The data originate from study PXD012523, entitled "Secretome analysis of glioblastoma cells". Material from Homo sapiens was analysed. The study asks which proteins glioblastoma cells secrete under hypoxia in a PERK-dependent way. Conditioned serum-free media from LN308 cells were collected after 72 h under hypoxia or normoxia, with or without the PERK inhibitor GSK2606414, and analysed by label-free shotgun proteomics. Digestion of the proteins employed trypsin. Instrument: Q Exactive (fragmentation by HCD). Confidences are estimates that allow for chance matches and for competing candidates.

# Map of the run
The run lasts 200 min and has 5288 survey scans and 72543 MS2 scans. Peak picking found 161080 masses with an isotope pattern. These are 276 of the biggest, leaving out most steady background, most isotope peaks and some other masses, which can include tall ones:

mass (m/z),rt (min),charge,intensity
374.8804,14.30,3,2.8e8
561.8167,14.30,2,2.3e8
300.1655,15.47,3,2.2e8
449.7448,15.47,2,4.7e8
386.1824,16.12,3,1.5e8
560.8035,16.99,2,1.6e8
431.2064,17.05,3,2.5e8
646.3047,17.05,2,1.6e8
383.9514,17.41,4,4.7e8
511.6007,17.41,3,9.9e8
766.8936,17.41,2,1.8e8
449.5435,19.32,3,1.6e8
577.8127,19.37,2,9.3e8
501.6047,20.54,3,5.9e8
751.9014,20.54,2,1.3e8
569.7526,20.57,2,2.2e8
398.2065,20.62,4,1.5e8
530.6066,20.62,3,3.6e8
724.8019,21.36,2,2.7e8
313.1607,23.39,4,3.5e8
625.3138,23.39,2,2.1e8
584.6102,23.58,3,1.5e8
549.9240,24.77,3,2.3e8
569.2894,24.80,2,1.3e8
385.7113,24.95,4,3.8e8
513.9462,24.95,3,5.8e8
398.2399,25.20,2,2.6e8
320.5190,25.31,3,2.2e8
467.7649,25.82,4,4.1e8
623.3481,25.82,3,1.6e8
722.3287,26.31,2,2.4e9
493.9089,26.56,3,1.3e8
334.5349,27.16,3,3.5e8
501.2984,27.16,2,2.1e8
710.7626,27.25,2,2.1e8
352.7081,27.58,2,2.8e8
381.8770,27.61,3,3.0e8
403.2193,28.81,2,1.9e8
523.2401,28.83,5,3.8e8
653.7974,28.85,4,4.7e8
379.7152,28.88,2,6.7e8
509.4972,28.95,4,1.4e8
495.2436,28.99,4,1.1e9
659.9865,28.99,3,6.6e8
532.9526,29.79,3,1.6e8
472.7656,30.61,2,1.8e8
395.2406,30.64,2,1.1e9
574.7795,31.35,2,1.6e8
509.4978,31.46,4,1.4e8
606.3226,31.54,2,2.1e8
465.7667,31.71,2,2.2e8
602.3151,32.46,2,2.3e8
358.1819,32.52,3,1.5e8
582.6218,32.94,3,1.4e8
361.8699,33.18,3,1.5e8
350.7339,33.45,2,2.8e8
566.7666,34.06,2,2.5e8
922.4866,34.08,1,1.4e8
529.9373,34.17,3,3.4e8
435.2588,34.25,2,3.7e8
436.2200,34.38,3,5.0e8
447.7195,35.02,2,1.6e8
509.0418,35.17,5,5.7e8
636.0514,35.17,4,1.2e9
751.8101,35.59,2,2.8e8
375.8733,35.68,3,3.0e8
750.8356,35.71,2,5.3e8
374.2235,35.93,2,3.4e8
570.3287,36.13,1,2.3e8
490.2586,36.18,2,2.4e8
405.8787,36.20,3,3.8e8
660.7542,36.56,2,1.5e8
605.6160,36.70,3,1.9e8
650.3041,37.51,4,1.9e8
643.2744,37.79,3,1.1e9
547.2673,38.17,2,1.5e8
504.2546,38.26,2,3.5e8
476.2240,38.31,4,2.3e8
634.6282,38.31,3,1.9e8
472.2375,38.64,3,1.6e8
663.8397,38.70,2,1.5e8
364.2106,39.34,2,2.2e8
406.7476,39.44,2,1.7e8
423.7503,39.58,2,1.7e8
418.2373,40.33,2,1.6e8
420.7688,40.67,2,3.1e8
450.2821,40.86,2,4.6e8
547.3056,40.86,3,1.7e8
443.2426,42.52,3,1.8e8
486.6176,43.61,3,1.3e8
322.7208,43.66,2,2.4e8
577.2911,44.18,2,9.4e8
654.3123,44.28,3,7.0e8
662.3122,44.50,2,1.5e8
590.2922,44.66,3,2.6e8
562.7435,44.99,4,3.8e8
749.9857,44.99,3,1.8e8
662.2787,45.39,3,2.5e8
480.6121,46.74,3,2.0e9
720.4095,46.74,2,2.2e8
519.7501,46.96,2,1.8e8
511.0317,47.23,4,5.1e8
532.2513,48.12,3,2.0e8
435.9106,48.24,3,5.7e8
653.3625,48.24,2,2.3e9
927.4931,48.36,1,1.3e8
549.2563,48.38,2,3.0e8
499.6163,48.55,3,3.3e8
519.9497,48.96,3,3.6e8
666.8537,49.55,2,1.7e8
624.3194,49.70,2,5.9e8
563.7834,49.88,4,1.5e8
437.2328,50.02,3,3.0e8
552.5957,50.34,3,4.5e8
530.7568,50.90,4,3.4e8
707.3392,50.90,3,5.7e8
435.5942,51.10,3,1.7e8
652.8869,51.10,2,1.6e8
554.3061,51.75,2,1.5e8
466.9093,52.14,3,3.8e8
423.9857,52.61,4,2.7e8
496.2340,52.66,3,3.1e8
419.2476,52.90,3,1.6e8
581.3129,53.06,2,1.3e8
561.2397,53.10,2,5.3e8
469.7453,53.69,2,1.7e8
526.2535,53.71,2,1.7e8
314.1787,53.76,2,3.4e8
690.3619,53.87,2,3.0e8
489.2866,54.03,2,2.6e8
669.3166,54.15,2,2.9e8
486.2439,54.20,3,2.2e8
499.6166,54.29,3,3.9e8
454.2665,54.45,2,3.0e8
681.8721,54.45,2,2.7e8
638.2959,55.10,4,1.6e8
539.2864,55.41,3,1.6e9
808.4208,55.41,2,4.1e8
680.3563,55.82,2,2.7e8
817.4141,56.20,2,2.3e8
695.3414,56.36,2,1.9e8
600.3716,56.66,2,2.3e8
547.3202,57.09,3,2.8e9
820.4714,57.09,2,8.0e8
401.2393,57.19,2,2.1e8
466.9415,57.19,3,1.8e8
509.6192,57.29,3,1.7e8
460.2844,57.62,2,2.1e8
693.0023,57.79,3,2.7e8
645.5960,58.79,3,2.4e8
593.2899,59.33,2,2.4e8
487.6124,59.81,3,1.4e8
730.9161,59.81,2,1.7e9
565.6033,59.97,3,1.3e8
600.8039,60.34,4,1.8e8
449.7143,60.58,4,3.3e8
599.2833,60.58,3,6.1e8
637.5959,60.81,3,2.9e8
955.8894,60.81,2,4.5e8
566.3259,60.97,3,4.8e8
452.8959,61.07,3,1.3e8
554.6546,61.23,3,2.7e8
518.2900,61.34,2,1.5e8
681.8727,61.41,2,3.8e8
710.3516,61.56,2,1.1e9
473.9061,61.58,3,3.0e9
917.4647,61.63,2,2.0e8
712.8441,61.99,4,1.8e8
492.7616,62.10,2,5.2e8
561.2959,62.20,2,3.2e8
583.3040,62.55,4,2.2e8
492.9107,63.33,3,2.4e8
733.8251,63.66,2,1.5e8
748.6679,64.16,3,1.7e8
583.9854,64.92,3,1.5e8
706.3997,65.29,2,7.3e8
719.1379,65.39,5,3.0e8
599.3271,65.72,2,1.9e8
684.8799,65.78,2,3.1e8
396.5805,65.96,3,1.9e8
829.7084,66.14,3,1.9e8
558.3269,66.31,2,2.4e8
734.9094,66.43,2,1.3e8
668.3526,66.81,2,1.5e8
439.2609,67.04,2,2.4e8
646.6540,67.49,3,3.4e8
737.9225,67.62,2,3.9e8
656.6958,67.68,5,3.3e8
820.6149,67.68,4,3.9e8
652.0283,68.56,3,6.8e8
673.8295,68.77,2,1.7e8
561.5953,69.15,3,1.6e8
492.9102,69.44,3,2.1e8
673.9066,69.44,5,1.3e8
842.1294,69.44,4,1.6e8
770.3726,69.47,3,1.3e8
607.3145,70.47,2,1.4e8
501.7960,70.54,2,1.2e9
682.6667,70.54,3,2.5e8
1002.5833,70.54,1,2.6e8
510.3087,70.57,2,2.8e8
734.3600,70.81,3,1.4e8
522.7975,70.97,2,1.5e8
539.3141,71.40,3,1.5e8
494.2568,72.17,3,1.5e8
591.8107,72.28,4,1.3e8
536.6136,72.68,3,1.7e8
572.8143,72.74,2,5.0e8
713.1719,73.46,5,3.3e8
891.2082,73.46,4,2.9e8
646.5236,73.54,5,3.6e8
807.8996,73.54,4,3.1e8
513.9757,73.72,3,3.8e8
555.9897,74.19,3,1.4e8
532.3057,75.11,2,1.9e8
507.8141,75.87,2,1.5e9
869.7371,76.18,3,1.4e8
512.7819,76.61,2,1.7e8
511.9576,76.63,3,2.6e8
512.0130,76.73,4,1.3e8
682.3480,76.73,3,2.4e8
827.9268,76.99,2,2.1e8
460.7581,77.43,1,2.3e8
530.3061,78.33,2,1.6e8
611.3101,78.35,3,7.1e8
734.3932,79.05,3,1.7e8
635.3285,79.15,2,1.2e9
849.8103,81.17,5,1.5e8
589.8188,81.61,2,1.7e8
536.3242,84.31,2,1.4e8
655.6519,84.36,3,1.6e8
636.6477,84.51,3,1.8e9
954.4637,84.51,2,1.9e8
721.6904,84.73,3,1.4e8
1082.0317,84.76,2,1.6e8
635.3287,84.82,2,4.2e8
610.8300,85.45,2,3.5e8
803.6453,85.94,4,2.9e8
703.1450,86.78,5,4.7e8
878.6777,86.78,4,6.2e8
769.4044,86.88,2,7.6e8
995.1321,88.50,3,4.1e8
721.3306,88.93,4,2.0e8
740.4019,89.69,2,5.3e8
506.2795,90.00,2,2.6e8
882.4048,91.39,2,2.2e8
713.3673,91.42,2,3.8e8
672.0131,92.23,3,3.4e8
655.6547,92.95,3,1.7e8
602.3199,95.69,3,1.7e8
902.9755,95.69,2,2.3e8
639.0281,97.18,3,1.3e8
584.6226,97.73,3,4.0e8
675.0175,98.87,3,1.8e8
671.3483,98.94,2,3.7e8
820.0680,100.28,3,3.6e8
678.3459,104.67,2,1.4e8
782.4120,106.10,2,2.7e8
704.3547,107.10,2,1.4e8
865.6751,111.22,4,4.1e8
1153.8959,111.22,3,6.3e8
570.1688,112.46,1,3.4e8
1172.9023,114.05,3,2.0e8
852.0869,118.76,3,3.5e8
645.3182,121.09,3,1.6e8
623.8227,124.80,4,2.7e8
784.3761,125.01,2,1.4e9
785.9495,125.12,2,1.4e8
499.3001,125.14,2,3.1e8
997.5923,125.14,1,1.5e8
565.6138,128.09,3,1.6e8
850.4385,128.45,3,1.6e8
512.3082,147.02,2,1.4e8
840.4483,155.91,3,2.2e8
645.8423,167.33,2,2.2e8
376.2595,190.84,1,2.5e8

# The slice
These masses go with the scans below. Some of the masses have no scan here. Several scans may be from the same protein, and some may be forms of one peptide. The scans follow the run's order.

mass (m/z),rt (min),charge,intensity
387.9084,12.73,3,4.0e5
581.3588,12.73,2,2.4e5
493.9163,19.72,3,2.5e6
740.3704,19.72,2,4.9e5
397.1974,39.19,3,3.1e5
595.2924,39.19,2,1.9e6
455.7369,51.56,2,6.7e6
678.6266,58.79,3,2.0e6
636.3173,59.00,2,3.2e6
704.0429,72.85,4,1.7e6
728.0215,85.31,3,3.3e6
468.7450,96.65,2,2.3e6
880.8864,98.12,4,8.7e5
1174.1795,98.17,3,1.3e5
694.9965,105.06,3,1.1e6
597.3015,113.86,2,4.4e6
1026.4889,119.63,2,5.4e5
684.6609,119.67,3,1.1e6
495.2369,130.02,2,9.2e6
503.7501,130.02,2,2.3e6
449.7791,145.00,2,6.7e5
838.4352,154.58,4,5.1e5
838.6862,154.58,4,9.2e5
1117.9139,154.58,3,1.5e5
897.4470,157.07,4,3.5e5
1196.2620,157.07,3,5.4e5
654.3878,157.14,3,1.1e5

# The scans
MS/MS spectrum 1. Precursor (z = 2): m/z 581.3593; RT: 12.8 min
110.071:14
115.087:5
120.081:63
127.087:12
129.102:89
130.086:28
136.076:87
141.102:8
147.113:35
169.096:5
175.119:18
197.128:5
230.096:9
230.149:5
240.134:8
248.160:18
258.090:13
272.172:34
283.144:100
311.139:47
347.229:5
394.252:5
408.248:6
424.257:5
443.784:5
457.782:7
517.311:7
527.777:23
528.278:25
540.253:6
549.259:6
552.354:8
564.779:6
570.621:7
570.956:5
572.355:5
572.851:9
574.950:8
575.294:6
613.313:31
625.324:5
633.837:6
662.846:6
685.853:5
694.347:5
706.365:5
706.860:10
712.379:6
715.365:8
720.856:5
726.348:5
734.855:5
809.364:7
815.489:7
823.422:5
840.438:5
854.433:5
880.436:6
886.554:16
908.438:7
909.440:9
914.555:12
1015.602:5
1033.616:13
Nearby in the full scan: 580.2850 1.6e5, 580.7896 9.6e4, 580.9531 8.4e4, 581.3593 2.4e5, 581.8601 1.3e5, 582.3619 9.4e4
Labelled peaks:
147.113	y1+
248.160	y2+
347.229	y3+
886.554	y8+
1033.616	y9+
517.311	y9++
815.489	b7+
408.248	b7++
914.555	b8+
457.782	b8++
1015.602	b9+
129.102	y1-H2O+
130.086	y1-NH3+
230.149	y2-H2O+
572.355	parent-H2O++
120.081	imm F
Best match: KFANRVVVTK - 0.99
From: Splicing factor U2AF 65 kDa subunit (U2AF2, P26368)

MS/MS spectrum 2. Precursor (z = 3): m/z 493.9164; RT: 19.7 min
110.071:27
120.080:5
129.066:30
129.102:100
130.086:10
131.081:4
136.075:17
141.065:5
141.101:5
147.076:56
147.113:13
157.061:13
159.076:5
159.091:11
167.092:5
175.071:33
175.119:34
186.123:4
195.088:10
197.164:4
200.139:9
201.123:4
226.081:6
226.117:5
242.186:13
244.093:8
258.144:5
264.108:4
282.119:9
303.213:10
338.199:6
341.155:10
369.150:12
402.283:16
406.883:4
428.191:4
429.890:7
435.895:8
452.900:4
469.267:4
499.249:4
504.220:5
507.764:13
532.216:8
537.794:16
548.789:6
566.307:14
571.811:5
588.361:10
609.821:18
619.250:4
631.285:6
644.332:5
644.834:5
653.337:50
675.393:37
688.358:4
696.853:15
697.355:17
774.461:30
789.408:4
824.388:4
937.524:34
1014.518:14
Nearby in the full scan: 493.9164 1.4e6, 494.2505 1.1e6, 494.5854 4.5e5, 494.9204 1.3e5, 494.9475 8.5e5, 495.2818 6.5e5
Labelled peaks:
175.119	y1+
303.213	y2+
402.283	y3+
588.361	y4+
675.393	y5+
338.199	y5++
774.461	y6+
937.524	y7+
469.267	y7++
537.794	y8++
566.307	y9++
609.821	y10++
406.883	y10+++
653.337	y11++
435.895	y11+++
696.853	y12++
175.071	b2+
644.332	y11-H2O++
157.061	b2-H2O+
244.093	b3-H2O+
147.076	a2+
167.092	int. GH-CO
195.088	int. GH
264.108	int. SGH-H2O
282.119	int. SGH
369.150	int. SSGH
110.071	imm H
136.075	imm Y
159.091	imm W
644.834	y11-H2O++ 13C
697.355	y12++ 13C
Best match: SSSSGHYVSWVKR - 0.99
From: Ubiquitin carboxyl-terminal hydrolase 14 (USP14, P54578)

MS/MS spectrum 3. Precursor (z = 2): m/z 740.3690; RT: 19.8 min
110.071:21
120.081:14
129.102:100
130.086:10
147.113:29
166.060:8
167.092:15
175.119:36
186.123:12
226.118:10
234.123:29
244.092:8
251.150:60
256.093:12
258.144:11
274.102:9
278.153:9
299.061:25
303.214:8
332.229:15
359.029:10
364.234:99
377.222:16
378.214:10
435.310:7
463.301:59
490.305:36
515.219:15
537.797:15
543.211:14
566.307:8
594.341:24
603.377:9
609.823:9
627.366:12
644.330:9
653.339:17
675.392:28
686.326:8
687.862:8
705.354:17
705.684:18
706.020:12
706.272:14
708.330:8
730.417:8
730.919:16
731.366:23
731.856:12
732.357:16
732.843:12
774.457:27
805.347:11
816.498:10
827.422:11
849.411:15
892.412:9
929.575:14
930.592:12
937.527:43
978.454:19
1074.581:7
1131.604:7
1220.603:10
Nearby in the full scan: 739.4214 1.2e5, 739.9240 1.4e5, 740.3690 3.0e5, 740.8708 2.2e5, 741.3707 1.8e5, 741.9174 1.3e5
Same neutral mass as scan 2, in a different charge state and at about the same time. Recurring here: scan 2's y2+, y5+, y6+, y7+, y8++, y9++, y10++ and y11++.
Labelled peaks:
175.119	y1+
303.214	y2+
675.392	y5+
774.457	y6+
937.527	y7+
1074.581	y8+
537.797	y8++
1131.604	y9+
566.307	y9++
609.823	y10++
653.339	y11++
543.211	b6+
706.272	b7+
805.347	b8+
644.330	y11-H2O++
244.092	b3-H2O+
515.219	a6+
731.366	parent-H2O++
731.856	parent-NH3++
110.071	imm H
732.357	parent-NH3++ 13C
Best match: SSSSGHYVSWVKR - 0.99
From: Ubiquitin carboxyl-terminal hydrolase 14 (USP14, P54578)

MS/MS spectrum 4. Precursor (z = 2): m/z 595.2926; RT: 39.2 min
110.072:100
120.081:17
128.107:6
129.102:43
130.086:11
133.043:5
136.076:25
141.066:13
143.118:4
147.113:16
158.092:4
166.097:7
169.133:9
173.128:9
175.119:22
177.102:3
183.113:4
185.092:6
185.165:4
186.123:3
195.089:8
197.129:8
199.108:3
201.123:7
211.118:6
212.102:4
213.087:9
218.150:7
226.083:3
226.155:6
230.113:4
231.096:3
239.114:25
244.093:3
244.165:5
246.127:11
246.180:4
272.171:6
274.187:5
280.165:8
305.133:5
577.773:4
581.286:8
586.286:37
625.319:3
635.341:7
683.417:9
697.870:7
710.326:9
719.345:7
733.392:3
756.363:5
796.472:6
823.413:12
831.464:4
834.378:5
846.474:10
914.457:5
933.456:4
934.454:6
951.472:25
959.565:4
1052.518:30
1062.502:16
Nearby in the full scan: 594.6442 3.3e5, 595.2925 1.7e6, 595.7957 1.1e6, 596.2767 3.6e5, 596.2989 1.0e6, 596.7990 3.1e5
Labelled peaks:
175.119	y1+
581.286	y4+
710.326	y5+
823.413	y6+
951.472	y7+
1052.518	y8+
239.114	b2+
158.092	y1-NH3+
933.456	y7-H2O+
719.345	b6-H2O+
211.118	a2+
586.286	parent-H2O++
212.102	int. TQ-H2O
230.113	int. TQ
110.072	imm H
120.081	imm F
Best match: HTQLEQMFR - 0.99
From: Ribosome maturation protein SBDS (SBDS, Q9Y3A5)

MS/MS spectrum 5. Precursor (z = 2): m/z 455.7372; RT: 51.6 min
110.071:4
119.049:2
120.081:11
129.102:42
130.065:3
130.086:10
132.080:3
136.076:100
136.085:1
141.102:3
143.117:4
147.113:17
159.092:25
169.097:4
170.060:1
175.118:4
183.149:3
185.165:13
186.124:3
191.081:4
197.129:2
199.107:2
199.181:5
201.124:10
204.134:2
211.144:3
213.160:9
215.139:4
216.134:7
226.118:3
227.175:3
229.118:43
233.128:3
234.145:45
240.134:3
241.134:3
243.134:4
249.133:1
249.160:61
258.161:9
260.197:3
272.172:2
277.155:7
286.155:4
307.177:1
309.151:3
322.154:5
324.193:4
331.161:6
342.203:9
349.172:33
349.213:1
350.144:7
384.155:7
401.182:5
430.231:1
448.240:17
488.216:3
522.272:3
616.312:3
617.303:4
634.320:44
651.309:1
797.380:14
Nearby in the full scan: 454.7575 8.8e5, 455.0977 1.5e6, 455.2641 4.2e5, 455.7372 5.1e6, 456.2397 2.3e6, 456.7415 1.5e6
Labelled peaks:
147.113	y1+
234.145	y2+
349.172	y3+
448.240	y4+
634.320	y5+
797.380	y6+
277.155	b2+
129.102	y1-H2O+
130.086	y1-NH3+
216.134	y2-H2O+
331.161	y3-H2O+
430.231	y4-H2O+
616.312	y5-H2O+
309.151	y5-NH3++
249.160	a2+
258.161	int. WV-CO
286.155	int. WV
401.182	int. WVD
488.216	int. WVDS
136.076	imm Y
159.092	imm W
Best match: LYWVDSK - 0.99
From: Low-density lipoprotein receptor (LDLR, P01130) (or a close relative)

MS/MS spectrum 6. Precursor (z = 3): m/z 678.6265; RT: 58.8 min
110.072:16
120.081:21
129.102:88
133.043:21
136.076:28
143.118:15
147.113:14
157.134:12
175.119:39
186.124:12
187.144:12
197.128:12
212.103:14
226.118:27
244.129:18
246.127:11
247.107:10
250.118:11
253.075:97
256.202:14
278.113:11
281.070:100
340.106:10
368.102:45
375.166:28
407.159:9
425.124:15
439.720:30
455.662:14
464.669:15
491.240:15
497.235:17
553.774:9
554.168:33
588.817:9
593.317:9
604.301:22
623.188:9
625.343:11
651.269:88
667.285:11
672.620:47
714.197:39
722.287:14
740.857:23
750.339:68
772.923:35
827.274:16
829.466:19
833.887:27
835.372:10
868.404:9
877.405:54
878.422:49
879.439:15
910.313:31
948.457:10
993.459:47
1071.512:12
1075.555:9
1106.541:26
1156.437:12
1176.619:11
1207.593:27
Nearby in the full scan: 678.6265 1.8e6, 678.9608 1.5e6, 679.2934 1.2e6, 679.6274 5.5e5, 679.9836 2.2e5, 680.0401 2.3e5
Labelled peaks:
175.119	y1+
491.240	y4+
651.269	y5+
750.339	y6+
439.720	y7++
993.459	y8+
497.235	y8++
1106.541	y9+
553.774	y9++
1207.593	y10+
604.301	y10++
740.857	y12++
833.887	y14++
877.405	y15++
281.070	b2+
368.102	b3+
425.124	b4+
554.168	b5+
714.197	b6+
827.274	b7+
464.669	b8++
1156.437	b10+
868.404	y15-H2O++
910.313	b8-H2O+
455.662	b8-H2O++
253.075	a2+
340.106	a3+
672.620	parent-H2O+++
244.129	int. DK
110.072	imm H
133.043	imm C(cam)
Best match: C(+39.99)HSGEC(+57.02)ITLDKVC(+57.02)NMAR - 0.75
From: Low-density lipoprotein receptor (LDLR, P01130), if the peptide is right

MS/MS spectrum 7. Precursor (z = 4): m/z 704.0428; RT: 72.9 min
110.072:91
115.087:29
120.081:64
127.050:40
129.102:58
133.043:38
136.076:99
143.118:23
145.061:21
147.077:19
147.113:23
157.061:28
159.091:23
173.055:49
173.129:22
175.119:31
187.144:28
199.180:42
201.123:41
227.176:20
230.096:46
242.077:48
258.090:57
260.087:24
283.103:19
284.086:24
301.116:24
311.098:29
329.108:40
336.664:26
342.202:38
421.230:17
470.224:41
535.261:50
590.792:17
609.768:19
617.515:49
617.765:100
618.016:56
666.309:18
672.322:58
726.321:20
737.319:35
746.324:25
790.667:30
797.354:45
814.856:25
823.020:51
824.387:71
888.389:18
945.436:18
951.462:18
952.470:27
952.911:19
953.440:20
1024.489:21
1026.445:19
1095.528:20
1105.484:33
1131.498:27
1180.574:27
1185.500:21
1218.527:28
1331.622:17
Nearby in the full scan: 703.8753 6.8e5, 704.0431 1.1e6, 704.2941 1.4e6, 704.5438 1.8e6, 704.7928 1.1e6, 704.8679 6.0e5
Labelled peaks:
175.119	y1+
535.261	y4+
672.322	y5+
336.664	y5++
945.436	y7+
1131.498	y9+
1218.527	y10+
609.768	y10++
1331.622	y11+
666.309	y11++
746.324	y12++
814.856	y13++
888.389	y14++
952.911	y15++
1026.445	y16++
1105.484	y18++
737.319	y18+++
1185.500	y19++
790.667	y19+++
823.020	y20+++
173.055	b2+
260.087	b3+
242.077	b3-H2O+
329.108	b4-H2O+
145.061	a2+
173.129	int. LS-CO
201.123	int. LS
230.096	int. PC(+57.02)-CO
258.090	int. PC(+57.02)
110.072	imm H
120.081	imm F
133.043	imm C(cam)
159.091	imm W
Best match: GDSSPC(+57.02)SAFEFHC(+57.02)LSGEC(+57.02)IHSSWR - 0.99
From: Low-density lipoprotein receptor (LDLR, P01130)

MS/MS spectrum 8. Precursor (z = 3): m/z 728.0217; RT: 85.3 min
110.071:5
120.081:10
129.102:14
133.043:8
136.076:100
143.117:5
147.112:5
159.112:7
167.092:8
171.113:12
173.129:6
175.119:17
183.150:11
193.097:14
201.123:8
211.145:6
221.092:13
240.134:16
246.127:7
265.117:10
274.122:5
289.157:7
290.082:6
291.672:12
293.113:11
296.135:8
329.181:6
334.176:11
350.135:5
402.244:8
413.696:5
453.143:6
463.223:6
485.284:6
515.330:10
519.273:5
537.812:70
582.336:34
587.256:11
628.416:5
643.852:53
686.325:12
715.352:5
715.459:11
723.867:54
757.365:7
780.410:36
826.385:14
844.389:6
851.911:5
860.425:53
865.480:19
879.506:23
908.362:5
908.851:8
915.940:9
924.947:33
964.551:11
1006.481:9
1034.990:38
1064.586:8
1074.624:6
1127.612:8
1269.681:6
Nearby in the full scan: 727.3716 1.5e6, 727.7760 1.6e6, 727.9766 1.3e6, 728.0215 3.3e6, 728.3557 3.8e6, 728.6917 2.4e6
Labelled peaks:
175.119	y1+
1074.624	y9+
537.812	y9++
643.852	y11++
723.867	y12++
780.410	y13++
860.425	y14++
924.947	y15++
1006.481	y16++
1034.990	y17++
171.113	b2+
334.176	b3+
463.223	b4+
1269.681	y11-NH3+
715.352	y12-NH3++
851.911	y14-NH3++
915.940	y15-H2O++
143.117	a2+
193.097	int. GY-CO
221.092	int. GY
246.127	int. C(+57.02)L-CO
265.117	int. YE-CO
274.122	int. C(+57.02)L
290.082	int. EC(+57.02)
293.113	int. YE
350.135	int. GYE
453.143	int. YEC(+57.02)
120.081	imm F
133.043	imm C(cam)
136.076	imm Y
Best match: IGYEC(+57.02)LC(+57.02)PDGFQLVAQRR - 0.99
From: Low-density lipoprotein receptor (LDLR, P01130)

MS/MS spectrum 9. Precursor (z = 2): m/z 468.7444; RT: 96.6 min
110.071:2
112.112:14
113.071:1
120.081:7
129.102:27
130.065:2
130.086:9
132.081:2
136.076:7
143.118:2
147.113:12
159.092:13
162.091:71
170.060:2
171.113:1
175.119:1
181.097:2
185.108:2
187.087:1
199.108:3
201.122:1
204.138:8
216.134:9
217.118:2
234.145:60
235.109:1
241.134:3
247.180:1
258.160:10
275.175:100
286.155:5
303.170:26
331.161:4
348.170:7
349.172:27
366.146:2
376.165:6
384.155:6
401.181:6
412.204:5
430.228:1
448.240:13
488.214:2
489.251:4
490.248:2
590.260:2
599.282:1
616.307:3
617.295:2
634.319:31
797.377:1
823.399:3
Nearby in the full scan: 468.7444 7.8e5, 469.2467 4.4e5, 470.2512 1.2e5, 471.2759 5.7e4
Against scan 5, the neutral mass is about 26.01 Da heavier. The peaks in common include that scan's y1+, y2+, y3+, y4+, y5+ and y6+. Moved by the same mass: scan 5's b2+ to 303.170.
Labelled peaks:
147.113	y1+
234.145	y2+
349.172	y3+
448.240	y4+
634.319	y5+
797.377	y6+
303.170	b2+
489.251	b3+
129.102	y1-H2O+
130.086	y1-NH3+
216.134	y2-H2O+
217.118	y2-NH3+
331.161	y3-H2O+
430.228	y4-H2O+
616.307	y5-H2O+
617.295	y5-NH3+
112.112	a1+
275.175	a2+
258.160	int. WV-CO
286.155	int. WV
401.181	int. WVD
488.214	int. WVDS
136.076	imm Y
159.092	imm W
Best match: (+26.02)-LYWVDSK - 0.75
From: Low-density lipoprotein receptor (LDLR, P01130) (or a close relative), if the peptide is right

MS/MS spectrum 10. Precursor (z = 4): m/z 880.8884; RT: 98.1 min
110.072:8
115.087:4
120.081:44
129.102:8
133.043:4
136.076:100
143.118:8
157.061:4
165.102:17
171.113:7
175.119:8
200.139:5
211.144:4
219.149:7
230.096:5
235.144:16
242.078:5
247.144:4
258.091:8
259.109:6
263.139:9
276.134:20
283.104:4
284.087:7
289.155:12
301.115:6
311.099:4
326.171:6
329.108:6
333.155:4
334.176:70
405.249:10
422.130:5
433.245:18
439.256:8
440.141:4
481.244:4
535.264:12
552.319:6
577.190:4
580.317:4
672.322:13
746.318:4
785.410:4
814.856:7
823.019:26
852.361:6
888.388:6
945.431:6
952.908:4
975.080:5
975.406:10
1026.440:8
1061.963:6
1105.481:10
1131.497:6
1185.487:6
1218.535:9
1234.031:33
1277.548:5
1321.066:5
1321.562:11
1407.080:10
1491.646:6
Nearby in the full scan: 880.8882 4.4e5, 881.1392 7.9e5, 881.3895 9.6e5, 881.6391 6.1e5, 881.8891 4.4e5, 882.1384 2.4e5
Against scan 7, this peptide measures about 707.38 Da heavier. The peaks in common include that scan's y12++, y13++, y14++, y15++, y16++, y18++, y19++ and y20+++.
Labelled peaks:
175.119	y1+
535.264	y4+
672.322	y5+
785.410	y6+
945.431	y7+
1131.497	y9+
1218.535	y10+
1491.646	y12+
746.318	y12++
814.856	y13++
888.388	y14++
952.908	y15++
1026.440	y16++
1061.963	y17++
1105.481	y18++
1185.487	y19++
1234.031	y20++
823.019	y20+++
1277.548	y21++
1321.066	y22++
1407.080	y24++
171.113	b2+
334.176	b3+
433.245	b4+
580.317	b5+
143.118	a2+
405.249	a4+
552.319	a5+
219.149	int. VF-CO
230.096	int. PC(+57.02)-CO
235.144	int. YV-CO
247.144	int. VF
258.091	int. PC(+57.02)
263.139	int. YV
276.134	int. FQ
301.115	int. QGD
333.155	int. FQG
110.072	imm H
120.081	imm F
133.043	imm C(cam)
136.076	imm Y
1321.562	y22++ 13C
Best match: GLYVFQGDSSPC(+57.02)SAFEFHC(+57.02)LSGEC(+57.02)IHSSWR - 0.99
From: Low-density lipoprotein receptor (LDLR, P01130)

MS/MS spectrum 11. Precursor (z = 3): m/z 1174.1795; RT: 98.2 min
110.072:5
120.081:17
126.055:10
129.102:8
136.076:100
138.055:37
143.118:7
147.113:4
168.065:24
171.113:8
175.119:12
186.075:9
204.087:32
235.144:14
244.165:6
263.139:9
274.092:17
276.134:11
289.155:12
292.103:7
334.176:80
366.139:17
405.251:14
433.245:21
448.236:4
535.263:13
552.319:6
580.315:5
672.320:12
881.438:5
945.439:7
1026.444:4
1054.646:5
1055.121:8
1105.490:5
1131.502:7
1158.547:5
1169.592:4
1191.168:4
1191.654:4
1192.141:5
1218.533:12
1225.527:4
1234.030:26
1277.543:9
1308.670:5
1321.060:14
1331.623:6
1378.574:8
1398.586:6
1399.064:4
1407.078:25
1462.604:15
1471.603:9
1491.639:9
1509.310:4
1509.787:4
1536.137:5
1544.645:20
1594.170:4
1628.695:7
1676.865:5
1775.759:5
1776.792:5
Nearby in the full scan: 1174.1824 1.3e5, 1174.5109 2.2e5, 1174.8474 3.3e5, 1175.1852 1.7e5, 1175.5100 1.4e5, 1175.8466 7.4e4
Same neutral mass as scan 10, at another charge and at about the same time. Shared peaks include scan 10's y10+, y12+, y16++, y18++, y20++, y21++, y22++ and y24++.
Labelled peaks:
175.119	y1+
448.236	y3+
535.263	y4+
672.320	y5+
945.439	y7+
1131.502	y9+
1218.533	y10+
1331.623	y11+
1491.639	y12+
1628.695	y13+
1775.759	y14+
1026.444	y16++
1105.490	y18++
1234.030	y20++
1277.543	y21++
1321.060	y22++
1378.574	y23++
1407.078	y24++
1544.645	y26++
1594.170	y27++
171.113	b2+
334.176	b3+
433.245	b4+
580.315	b5+
1398.586	b13+
1225.527	y20-NH3++
1462.604	y25-NH3++
1536.137	y26-NH3++
143.118	a2+
405.251	a4+
552.319	a5+
235.144	int. YV-CO
263.139	int. YV
276.134	int. FQ
110.072	imm H
120.081	imm F
136.076	imm Y
Best match: GLYVFQGDSSPC(+57.02)SAFEFHC(+57.02)LSGEC(+57.02)IHSSWR - 0.99
From: Low-density lipoprotein receptor (LDLR, P01130)

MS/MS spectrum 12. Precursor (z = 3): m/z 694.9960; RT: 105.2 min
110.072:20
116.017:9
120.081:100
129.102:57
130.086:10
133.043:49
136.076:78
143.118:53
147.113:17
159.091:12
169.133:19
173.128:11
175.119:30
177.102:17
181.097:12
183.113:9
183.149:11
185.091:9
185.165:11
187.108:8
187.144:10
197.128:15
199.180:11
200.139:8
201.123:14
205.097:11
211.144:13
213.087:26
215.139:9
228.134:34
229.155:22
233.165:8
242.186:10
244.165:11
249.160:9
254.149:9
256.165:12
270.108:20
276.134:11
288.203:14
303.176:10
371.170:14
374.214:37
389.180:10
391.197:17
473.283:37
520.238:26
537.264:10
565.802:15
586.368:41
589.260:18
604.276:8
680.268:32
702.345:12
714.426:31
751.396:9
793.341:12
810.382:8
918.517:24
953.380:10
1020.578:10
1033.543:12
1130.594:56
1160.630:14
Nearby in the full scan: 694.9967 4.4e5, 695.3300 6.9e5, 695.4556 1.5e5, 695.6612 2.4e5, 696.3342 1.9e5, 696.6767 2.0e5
Labelled peaks:
175.119	y1+
303.176	y2+
374.214	y3+
473.283	y4+
586.368	y5+
714.426	y6+
918.517	y8+
1033.543	y9+
1130.594	y10+
565.802	y10++
228.134	b2+
391.197	b3+
520.238	b4+
680.268	b5+
953.380	b7+
143.118	a1+
200.139	a2+
177.102	int. GF-CO
185.091	int. PD-CO
205.097	int. GF
213.087	int. PD
270.108	int. PDG
276.134	int. FQ
120.081	imm F
133.043	imm C(cam)
136.076	imm Y
Best match: (+57.02)-IGYEC(+57.02)LC(+57.02)PDGFQLVAQR - 0.70
From: Low-density lipoprotein receptor (LDLR, P01130), if the peptide is right

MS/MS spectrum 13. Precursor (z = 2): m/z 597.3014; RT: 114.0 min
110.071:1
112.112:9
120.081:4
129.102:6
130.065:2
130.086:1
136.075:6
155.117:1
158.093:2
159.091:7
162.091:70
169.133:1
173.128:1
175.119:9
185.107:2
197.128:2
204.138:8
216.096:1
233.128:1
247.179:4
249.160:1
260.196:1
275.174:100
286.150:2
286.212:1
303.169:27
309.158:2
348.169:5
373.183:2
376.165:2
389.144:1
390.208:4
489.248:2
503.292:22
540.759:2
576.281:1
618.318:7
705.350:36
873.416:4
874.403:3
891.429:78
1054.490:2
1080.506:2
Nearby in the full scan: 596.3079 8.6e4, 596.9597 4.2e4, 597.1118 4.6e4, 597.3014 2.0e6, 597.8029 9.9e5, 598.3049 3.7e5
Labelled peaks:
175.119	y1+
390.208	y3+
503.292	y4+
618.318	y5+
705.350	y6+
1054.490	y8+
303.169	b2+
489.248	b3+
576.281	b4+
891.429	b7+
158.093	y1-NH3+
286.150	y2-NH3+
373.183	y3-NH3+
874.403	y7-NH3+
873.416	b7-H2O+
112.112	a1+
275.174	a2+
216.096	int. SQ
389.144	int. WSD
136.075	imm Y
159.091	imm W
Best match: (+26.02)-IYWSDLSQR - 0.70
From: Low-density lipoprotein receptor (LDLR, P01130), if the peptide is right

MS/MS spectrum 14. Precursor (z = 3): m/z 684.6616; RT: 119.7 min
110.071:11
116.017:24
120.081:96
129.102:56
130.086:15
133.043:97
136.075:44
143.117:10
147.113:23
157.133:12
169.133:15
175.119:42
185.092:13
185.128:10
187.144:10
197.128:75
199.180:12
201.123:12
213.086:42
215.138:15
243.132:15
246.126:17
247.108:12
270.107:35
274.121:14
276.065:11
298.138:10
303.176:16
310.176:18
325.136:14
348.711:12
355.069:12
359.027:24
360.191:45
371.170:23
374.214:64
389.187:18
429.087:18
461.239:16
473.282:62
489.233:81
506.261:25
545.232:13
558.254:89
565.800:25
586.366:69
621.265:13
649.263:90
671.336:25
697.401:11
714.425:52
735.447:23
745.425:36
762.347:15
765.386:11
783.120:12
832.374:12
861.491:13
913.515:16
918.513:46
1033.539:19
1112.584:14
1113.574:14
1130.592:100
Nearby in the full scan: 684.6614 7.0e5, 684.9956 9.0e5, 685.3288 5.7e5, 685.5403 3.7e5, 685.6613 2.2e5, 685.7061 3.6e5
Labelled peaks:
175.119	y1+
303.176	y2+
374.214	y3+
473.282	y4+
586.366	y5+
714.425	y6+
861.491	y7+
918.513	y8+
1033.539	y9+
1130.592	y10+
565.800	y10++
197.128	b2+
360.191	b3+
489.233	b4+
649.263	b5+
762.347	b6+
697.401	y6-NH3+
1112.584	y10-H2O+
1113.574	y10-NH3+
169.133	a2+
461.239	a4+
621.265	a5+
185.092	int. PD-CO
213.086	int. PD
246.126	int. C(+57.02)L-CO
270.107	int. PDG
274.121	int. C(+57.02)L
545.232	int. PDGFQ
120.081	imm F
133.043	imm C(cam)
136.075	imm Y
Best match: (+26.02)-IGYEC(+57.02)LC(+57.02)PDGFQLVAQR - 0.90
From: Low-density lipoprotein receptor (LDLR, P01130)

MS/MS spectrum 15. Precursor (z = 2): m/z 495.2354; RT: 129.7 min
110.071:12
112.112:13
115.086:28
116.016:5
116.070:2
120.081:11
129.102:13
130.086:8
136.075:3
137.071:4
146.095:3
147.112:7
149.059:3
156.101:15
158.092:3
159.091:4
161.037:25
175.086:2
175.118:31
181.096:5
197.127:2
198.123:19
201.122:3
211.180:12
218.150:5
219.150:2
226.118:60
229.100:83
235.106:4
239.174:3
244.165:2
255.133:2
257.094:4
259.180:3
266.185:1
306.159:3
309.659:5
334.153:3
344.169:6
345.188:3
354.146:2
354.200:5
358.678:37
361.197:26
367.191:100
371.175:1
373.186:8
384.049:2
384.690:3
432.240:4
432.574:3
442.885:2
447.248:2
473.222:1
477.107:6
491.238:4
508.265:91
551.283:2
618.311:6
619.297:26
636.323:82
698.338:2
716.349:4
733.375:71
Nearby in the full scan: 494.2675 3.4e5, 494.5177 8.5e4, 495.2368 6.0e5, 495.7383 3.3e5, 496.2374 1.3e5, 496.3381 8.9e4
Labelled peaks: -
Best match: not identified

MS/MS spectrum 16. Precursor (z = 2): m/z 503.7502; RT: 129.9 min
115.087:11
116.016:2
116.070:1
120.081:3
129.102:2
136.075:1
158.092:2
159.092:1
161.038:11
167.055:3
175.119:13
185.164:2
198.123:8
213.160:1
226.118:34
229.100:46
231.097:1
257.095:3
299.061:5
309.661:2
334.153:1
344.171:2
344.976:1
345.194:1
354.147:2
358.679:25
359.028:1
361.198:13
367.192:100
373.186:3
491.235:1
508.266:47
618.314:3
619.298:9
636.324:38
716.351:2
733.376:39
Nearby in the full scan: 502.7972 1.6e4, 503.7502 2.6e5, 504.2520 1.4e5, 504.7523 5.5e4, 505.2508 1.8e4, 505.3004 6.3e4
Labelled peaks:
175.119	y1+
361.198	y2+
508.266	y3+
636.324	y4+
733.376	y5+
367.192	y5++
158.092	y1-NH3+
344.171	y2-NH3+
491.235	y3-NH3+
618.314	y4-H2O+
619.298	y4-NH3+
716.351	y5-NH3+
358.679	y5-NH3++
198.123	int. PQ-CO
226.118	int. PQ
334.153	int. FW
373.186	int. PQF
120.081	imm F
159.092	imm W
Best match: C(+57.02)IPQFWR - 0.99
From: Low-density lipoprotein receptor (LDLR, P01130)

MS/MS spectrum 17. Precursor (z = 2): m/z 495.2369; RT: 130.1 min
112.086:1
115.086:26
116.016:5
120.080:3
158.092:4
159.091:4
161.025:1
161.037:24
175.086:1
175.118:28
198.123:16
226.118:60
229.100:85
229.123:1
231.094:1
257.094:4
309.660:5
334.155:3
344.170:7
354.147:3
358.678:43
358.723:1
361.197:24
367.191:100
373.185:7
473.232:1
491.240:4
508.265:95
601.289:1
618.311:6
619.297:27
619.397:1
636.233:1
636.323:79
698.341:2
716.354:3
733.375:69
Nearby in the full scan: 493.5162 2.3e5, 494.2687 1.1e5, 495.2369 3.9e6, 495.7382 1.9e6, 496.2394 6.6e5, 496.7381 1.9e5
Labelled peaks: -
Best match: no confident match

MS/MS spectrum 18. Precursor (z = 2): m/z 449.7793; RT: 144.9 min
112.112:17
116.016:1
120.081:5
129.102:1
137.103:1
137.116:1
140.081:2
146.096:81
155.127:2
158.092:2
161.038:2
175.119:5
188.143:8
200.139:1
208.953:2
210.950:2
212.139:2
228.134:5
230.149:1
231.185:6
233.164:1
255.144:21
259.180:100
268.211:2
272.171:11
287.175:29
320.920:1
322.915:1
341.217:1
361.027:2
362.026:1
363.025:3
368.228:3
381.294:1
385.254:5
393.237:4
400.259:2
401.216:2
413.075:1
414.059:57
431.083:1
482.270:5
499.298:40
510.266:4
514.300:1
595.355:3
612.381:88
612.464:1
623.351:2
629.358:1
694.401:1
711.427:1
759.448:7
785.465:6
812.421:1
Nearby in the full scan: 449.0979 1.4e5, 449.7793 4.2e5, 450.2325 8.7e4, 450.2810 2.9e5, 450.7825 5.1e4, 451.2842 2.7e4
Labelled peaks:
175.119	y1+
272.171	y2+
385.254	y3+
499.298	y4+
612.381	y5+
759.448	y6+
287.175	b2+
400.259	b3+
514.300	b4+
158.092	y1-NH3+
255.144	y2-NH3+
368.228	y3-NH3+
482.270	y4-NH3+
595.355	y5-NH3+
112.112	a1+
259.180	a2+
200.139	int. IN-CO
228.134	int. IN
341.217	int. INL
120.081	imm F
Best match: (+26.02)-IFINLPR - 0.80
From: Thioredoxin-like protein 1 (TXNL1, O43396), if the peptide is right

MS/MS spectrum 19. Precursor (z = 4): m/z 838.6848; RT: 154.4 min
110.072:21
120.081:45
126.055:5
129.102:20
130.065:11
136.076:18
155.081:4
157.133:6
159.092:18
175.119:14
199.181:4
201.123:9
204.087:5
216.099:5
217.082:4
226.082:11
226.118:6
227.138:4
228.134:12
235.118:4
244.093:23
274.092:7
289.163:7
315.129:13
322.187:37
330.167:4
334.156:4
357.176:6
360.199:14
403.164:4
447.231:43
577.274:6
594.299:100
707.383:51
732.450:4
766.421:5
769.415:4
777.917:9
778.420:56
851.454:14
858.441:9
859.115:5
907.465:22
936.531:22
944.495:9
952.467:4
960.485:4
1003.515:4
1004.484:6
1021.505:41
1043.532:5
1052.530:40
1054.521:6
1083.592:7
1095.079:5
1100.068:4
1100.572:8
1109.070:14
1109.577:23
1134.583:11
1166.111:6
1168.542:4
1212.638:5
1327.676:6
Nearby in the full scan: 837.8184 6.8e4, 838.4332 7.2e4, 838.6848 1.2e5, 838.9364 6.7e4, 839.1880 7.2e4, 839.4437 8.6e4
Labelled peaks:
175.119	y1+
289.163	y2+
360.199	y3+
447.231	y4+
594.299	y5+
707.383	y6+
778.420	y7+
907.465	y8+
1021.505	y9+
1134.583	y10+
322.187	b3+
766.421	b7+
936.531	b9+
1083.592	b10+
1212.638	b11+
1327.676	b12+
777.917	b14++
851.454	b15++
944.495	b16++
1052.530	b18++
1109.070	b19++
858.441	b22+++
577.274	y5-NH3+
1004.484	y9-NH3+
1043.532	b18-H2O++
1100.068	b19-H2O++
157.133	a2+
201.123	int. SL
216.099	int. NE-CO
217.082	int. TD
226.082	int. NE-H2O
228.134	int. IN
235.118	int. HP
244.093	int. NE
315.129	int. NEA
330.167	int. TDI
334.156	int. FW
357.176	int. INE
403.164	int. WTD
110.072	imm H
120.081	imm F
159.092	imm W
1100.572	b19-H2O++ 13C
1109.577	b19++ 13C
Best match: LAHPFSLAVFEDKVFWTDIINEAIFSANR at M+1 - 0.99
From: Low-density lipoprotein receptor (LDLR, P01130)

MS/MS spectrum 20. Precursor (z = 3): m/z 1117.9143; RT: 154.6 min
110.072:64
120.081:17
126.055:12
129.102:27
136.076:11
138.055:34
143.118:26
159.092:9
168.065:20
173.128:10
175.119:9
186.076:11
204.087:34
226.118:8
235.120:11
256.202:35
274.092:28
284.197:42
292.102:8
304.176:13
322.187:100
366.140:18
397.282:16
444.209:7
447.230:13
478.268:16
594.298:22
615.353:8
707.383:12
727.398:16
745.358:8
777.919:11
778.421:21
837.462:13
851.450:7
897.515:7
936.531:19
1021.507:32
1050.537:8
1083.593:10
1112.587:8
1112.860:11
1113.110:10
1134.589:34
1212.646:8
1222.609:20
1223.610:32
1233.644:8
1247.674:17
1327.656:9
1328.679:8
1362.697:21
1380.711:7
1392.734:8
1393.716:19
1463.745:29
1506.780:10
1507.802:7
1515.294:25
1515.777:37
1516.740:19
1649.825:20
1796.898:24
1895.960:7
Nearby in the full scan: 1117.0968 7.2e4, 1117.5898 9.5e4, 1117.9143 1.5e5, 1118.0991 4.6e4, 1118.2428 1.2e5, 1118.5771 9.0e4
Labelled peaks:
175.119	y1+
447.230	y4+
594.298	y5+
707.383	y6+
778.421	y7+
1021.507	y9+
1134.589	y10+
1247.674	y11+
1362.697	y12+
1463.745	y13+
1649.825	y14+
1796.898	y15+
1895.960	y16+
322.187	b3+
837.462	b8+
936.531	b9+
1083.593	b10+
1212.646	b11+
1327.656	b12+
777.919	b14++
851.450	b15++
304.176	b3-H2O+
235.120	int. HP
284.197	int. LAV
615.353	int. PFSLAV
110.072	imm H
120.081	imm F
159.092	imm W
Best match: LAHPFSLAVFEDKVFWTDIINEAIFSANR at M+1 - 0.99
From: Low-density lipoprotein receptor (LDLR, P01130)

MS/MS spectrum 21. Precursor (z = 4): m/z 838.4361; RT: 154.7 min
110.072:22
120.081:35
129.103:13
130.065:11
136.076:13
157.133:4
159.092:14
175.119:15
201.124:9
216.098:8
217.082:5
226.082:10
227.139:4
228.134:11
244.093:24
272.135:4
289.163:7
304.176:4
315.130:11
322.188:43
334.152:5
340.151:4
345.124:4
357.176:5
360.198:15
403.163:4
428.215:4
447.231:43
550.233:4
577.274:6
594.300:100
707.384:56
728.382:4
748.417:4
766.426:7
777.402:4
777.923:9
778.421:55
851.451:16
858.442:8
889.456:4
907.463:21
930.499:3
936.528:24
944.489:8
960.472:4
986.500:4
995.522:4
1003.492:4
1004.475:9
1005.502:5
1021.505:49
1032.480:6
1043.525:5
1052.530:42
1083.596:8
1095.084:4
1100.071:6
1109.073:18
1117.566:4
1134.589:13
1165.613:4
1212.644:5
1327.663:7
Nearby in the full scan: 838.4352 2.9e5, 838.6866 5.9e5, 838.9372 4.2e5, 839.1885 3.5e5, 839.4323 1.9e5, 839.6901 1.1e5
Labelled peaks:
175.119	y1+
289.163	y2+
360.198	y3+
447.231	y4+
594.300	y5+
707.384	y6+
778.421	y7+
907.463	y8+
1021.505	y9+
1134.589	y10+
322.188	b3+
766.426	b7+
936.528	b9+
1083.596	b10+
1212.644	b11+
1327.663	b12+
728.382	b13++
777.923	b14++
851.451	b15++
944.489	b16++
1052.530	b18++
1109.073	b19++
1165.613	b20++
858.442	b22+++
272.135	y2-NH3+
577.274	y5-NH3+
889.456	y8-H2O+
1003.492	y9-H2O+
1004.475	y9-NH3+
1117.566	y10-NH3+
304.176	b3-H2O+
748.417	b7-H2O+
986.500	b17-NH3++
1043.525	b18-H2O++
1100.071	b19-H2O++
157.133	a2+
201.124	int. SL
216.098	int. NE-CO
217.082	int. TD
226.082	int. NE-H2O
228.134	int. IN
244.093	int. NE
315.130	int. NEA
334.152	int. FW
357.176	int. INE
403.163	int. WTD
428.215	int. INEA
550.233	int. FWTD
110.072	imm H
120.081	imm F
159.092	imm W
Best match: LAHPFSLAVFEDKVFWTDIINEAIFSANR - 0.99
From: Low-density lipoprotein receptor (LDLR, P01130)

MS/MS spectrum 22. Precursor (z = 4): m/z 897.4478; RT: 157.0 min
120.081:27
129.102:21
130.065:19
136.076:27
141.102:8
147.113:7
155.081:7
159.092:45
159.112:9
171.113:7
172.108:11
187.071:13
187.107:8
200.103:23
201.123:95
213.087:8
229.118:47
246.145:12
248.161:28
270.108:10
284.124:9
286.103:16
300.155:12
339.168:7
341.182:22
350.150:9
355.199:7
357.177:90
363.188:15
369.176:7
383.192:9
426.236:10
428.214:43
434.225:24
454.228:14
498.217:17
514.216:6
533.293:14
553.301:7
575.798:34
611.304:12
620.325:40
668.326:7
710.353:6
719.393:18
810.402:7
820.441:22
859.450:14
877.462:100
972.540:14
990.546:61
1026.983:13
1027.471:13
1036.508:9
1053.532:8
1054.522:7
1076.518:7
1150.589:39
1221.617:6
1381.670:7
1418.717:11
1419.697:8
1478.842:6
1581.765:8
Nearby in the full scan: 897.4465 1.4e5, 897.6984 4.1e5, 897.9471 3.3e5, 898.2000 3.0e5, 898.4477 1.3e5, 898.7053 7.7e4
Labelled peaks:
147.113	y1+
248.161	y2+
363.188	y3+
434.225	y4+
533.293	y5+
620.325	y6+
719.393	y7+
820.441	y8+
877.462	y9+
990.546	y10+
229.118	b2+
357.177	b3+
428.214	b4+
810.402	b8+
129.102	y1-H2O+
859.450	y9-H2O+
972.540	y10-H2O+
339.168	b3-H2O+
201.123	a2+
159.112	int. SV-CO
171.113	int. GL
172.108	int. QA-CO
187.071	int. AD
187.107	int. SV
200.103	int. QA
213.087	int. PD
270.108	int. PDG
284.124	int. APD
350.150	int. YW
383.192	int. PDGL
454.228	int. PDGLA
553.301	int. PDGLAV
136.076	imm Y
159.092	imm W
Best match: DIQAPDGLAVDWIHSNIYWTDSVLGTVSVADTK - 0.90
From: Low-density lipoprotein receptor (LDLR, P01130)

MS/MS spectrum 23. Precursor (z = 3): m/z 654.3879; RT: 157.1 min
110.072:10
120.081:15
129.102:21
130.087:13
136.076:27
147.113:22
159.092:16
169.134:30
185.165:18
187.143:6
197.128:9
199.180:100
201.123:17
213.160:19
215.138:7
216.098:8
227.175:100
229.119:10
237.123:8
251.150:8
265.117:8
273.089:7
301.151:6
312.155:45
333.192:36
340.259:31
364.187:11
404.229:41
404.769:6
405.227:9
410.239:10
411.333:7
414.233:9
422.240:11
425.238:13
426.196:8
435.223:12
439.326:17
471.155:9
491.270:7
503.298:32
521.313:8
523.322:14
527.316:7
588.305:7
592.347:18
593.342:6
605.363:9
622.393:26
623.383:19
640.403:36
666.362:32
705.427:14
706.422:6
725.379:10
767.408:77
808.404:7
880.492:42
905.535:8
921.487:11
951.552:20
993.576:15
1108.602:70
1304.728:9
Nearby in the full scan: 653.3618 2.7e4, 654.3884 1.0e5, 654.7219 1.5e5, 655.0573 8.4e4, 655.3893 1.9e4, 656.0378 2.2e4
Labelled peaks:
147.113	y1+
333.192	y2+
404.229	y3+
503.298	y4+
666.362	y5+
767.408	y6+
880.492	y7+
993.576	y8+
1108.602	y9+
1304.728	y11+
227.175	b2+
340.259	b3+
439.326	b4+
129.102	y1-H2O+
130.087	y1-NH3+
199.180	a2+
411.333	a4+
169.134	int. PV-CO
185.165	int. IV-CO
187.143	int. LT-CO
197.128	int. PV
201.123	int. VT
213.160	int. IV
215.138	int. LT
216.098	int. TN
229.119	int. DI
237.123	int. TY-CO
265.117	int. TY
312.155	int. PVD
364.187	int. TYV
425.238	int. PVDI
426.196	int. NPVD
435.223	int. TYVA
136.076	imm Y
159.092	imm W
Best match: LLIVTNPVDILTYVAWK at M+3 - 0.99
From: L-lactate dehydrogenase A-like 6A (LDHAL6A, Q6ZMR3)

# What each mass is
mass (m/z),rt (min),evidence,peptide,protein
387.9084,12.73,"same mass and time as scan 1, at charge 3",KFANRVVVTK,U2AF2
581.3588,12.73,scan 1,KFANRVVVTK,U2AF2
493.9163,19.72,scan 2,SSSSGHYVSWVKR,USP14
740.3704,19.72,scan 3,SSSSGHYVSWVKR,USP14
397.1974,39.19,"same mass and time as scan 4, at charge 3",HTQLEQMFR,SBDS
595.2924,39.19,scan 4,HTQLEQMFR,SBDS
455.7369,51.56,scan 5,LYWVDSK,LDLR (or a close relative)
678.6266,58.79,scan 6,C(+39.99)HSGEC(+57.02)ITLDKVC(+57.02)NMAR (uncertain),"LDLR, if the peptide is right"
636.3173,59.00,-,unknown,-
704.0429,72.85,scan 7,GDSSPC(+57.02)SAFEFHC(+57.02)LSGEC(+57.02)IHSSWR,LDLR
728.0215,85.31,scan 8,IGYEC(+57.02)LC(+57.02)PDGFQLVAQRR,LDLR
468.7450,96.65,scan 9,(+26.02)-LYWVDSK (uncertain),"LDLR (or a close relative), if the peptide is right"
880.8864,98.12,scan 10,GLYVFQGDSSPC(+57.02)SAFEFHC(+57.02)LSGEC(+57.02)IHSSWR,LDLR
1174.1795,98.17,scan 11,GLYVFQGDSSPC(+57.02)SAFEFHC(+57.02)LSGEC(+57.02)IHSSWR,LDLR
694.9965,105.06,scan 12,(+57.02)-IGYEC(+57.02)LC(+57.02)PDGFQLVAQR (uncertain),"LDLR, if the peptide is right"
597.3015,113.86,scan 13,(+26.02)-IYWSDLSQR (uncertain),"LDLR, if the peptide is right"
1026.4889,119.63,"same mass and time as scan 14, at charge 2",(+26.02)-IGYEC(+57.02)LC(+57.02)PDGFQLVAQR,LDLR
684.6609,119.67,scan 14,(+26.02)-IGYEC(+57.02)LC(+57.02)PDGFQLVAQR,LDLR
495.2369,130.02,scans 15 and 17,unknown,-
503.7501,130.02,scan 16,C(+57.02)IPQFWR,LDLR
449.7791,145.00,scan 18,(+26.02)-IFINLPR (uncertain),"TXNL1, if the peptide is right"
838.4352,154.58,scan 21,LAHPFSLAVFEDKVFWTDIINEAIFSANR,LDLR
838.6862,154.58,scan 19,LAHPFSLAVFEDKVFWTDIINEAIFSANR at M+1,LDLR
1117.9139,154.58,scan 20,LAHPFSLAVFEDKVFWTDIINEAIFSANR at M+1,LDLR
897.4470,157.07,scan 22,DIQAPDGLAVDWIHSNIYWTDSVLGTVSVADTK,LDLR
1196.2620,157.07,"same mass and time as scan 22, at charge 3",DIQAPDGLAVDWIHSNIYWTDSVLGTVSVADTK,LDLR
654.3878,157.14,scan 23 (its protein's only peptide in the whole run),LLIVTNPVDILTYVAWK at M+3,LDHAL6A (rests on one peptide)

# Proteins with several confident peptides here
- Scans 5, 7, 8, 10, 11, 14, 16, 19, 20, 21 and 22: 8 peptides of Low-density lipoprotein receptor (LDLR, P01130). These scans cover residues 82-88, 186-215, 334-351, 472-504, 575-581 and 605-633 of its 860 residues. 1 of the peptides could also come from a close relative. Scans 6, 9, 12 and 13 may belong here too.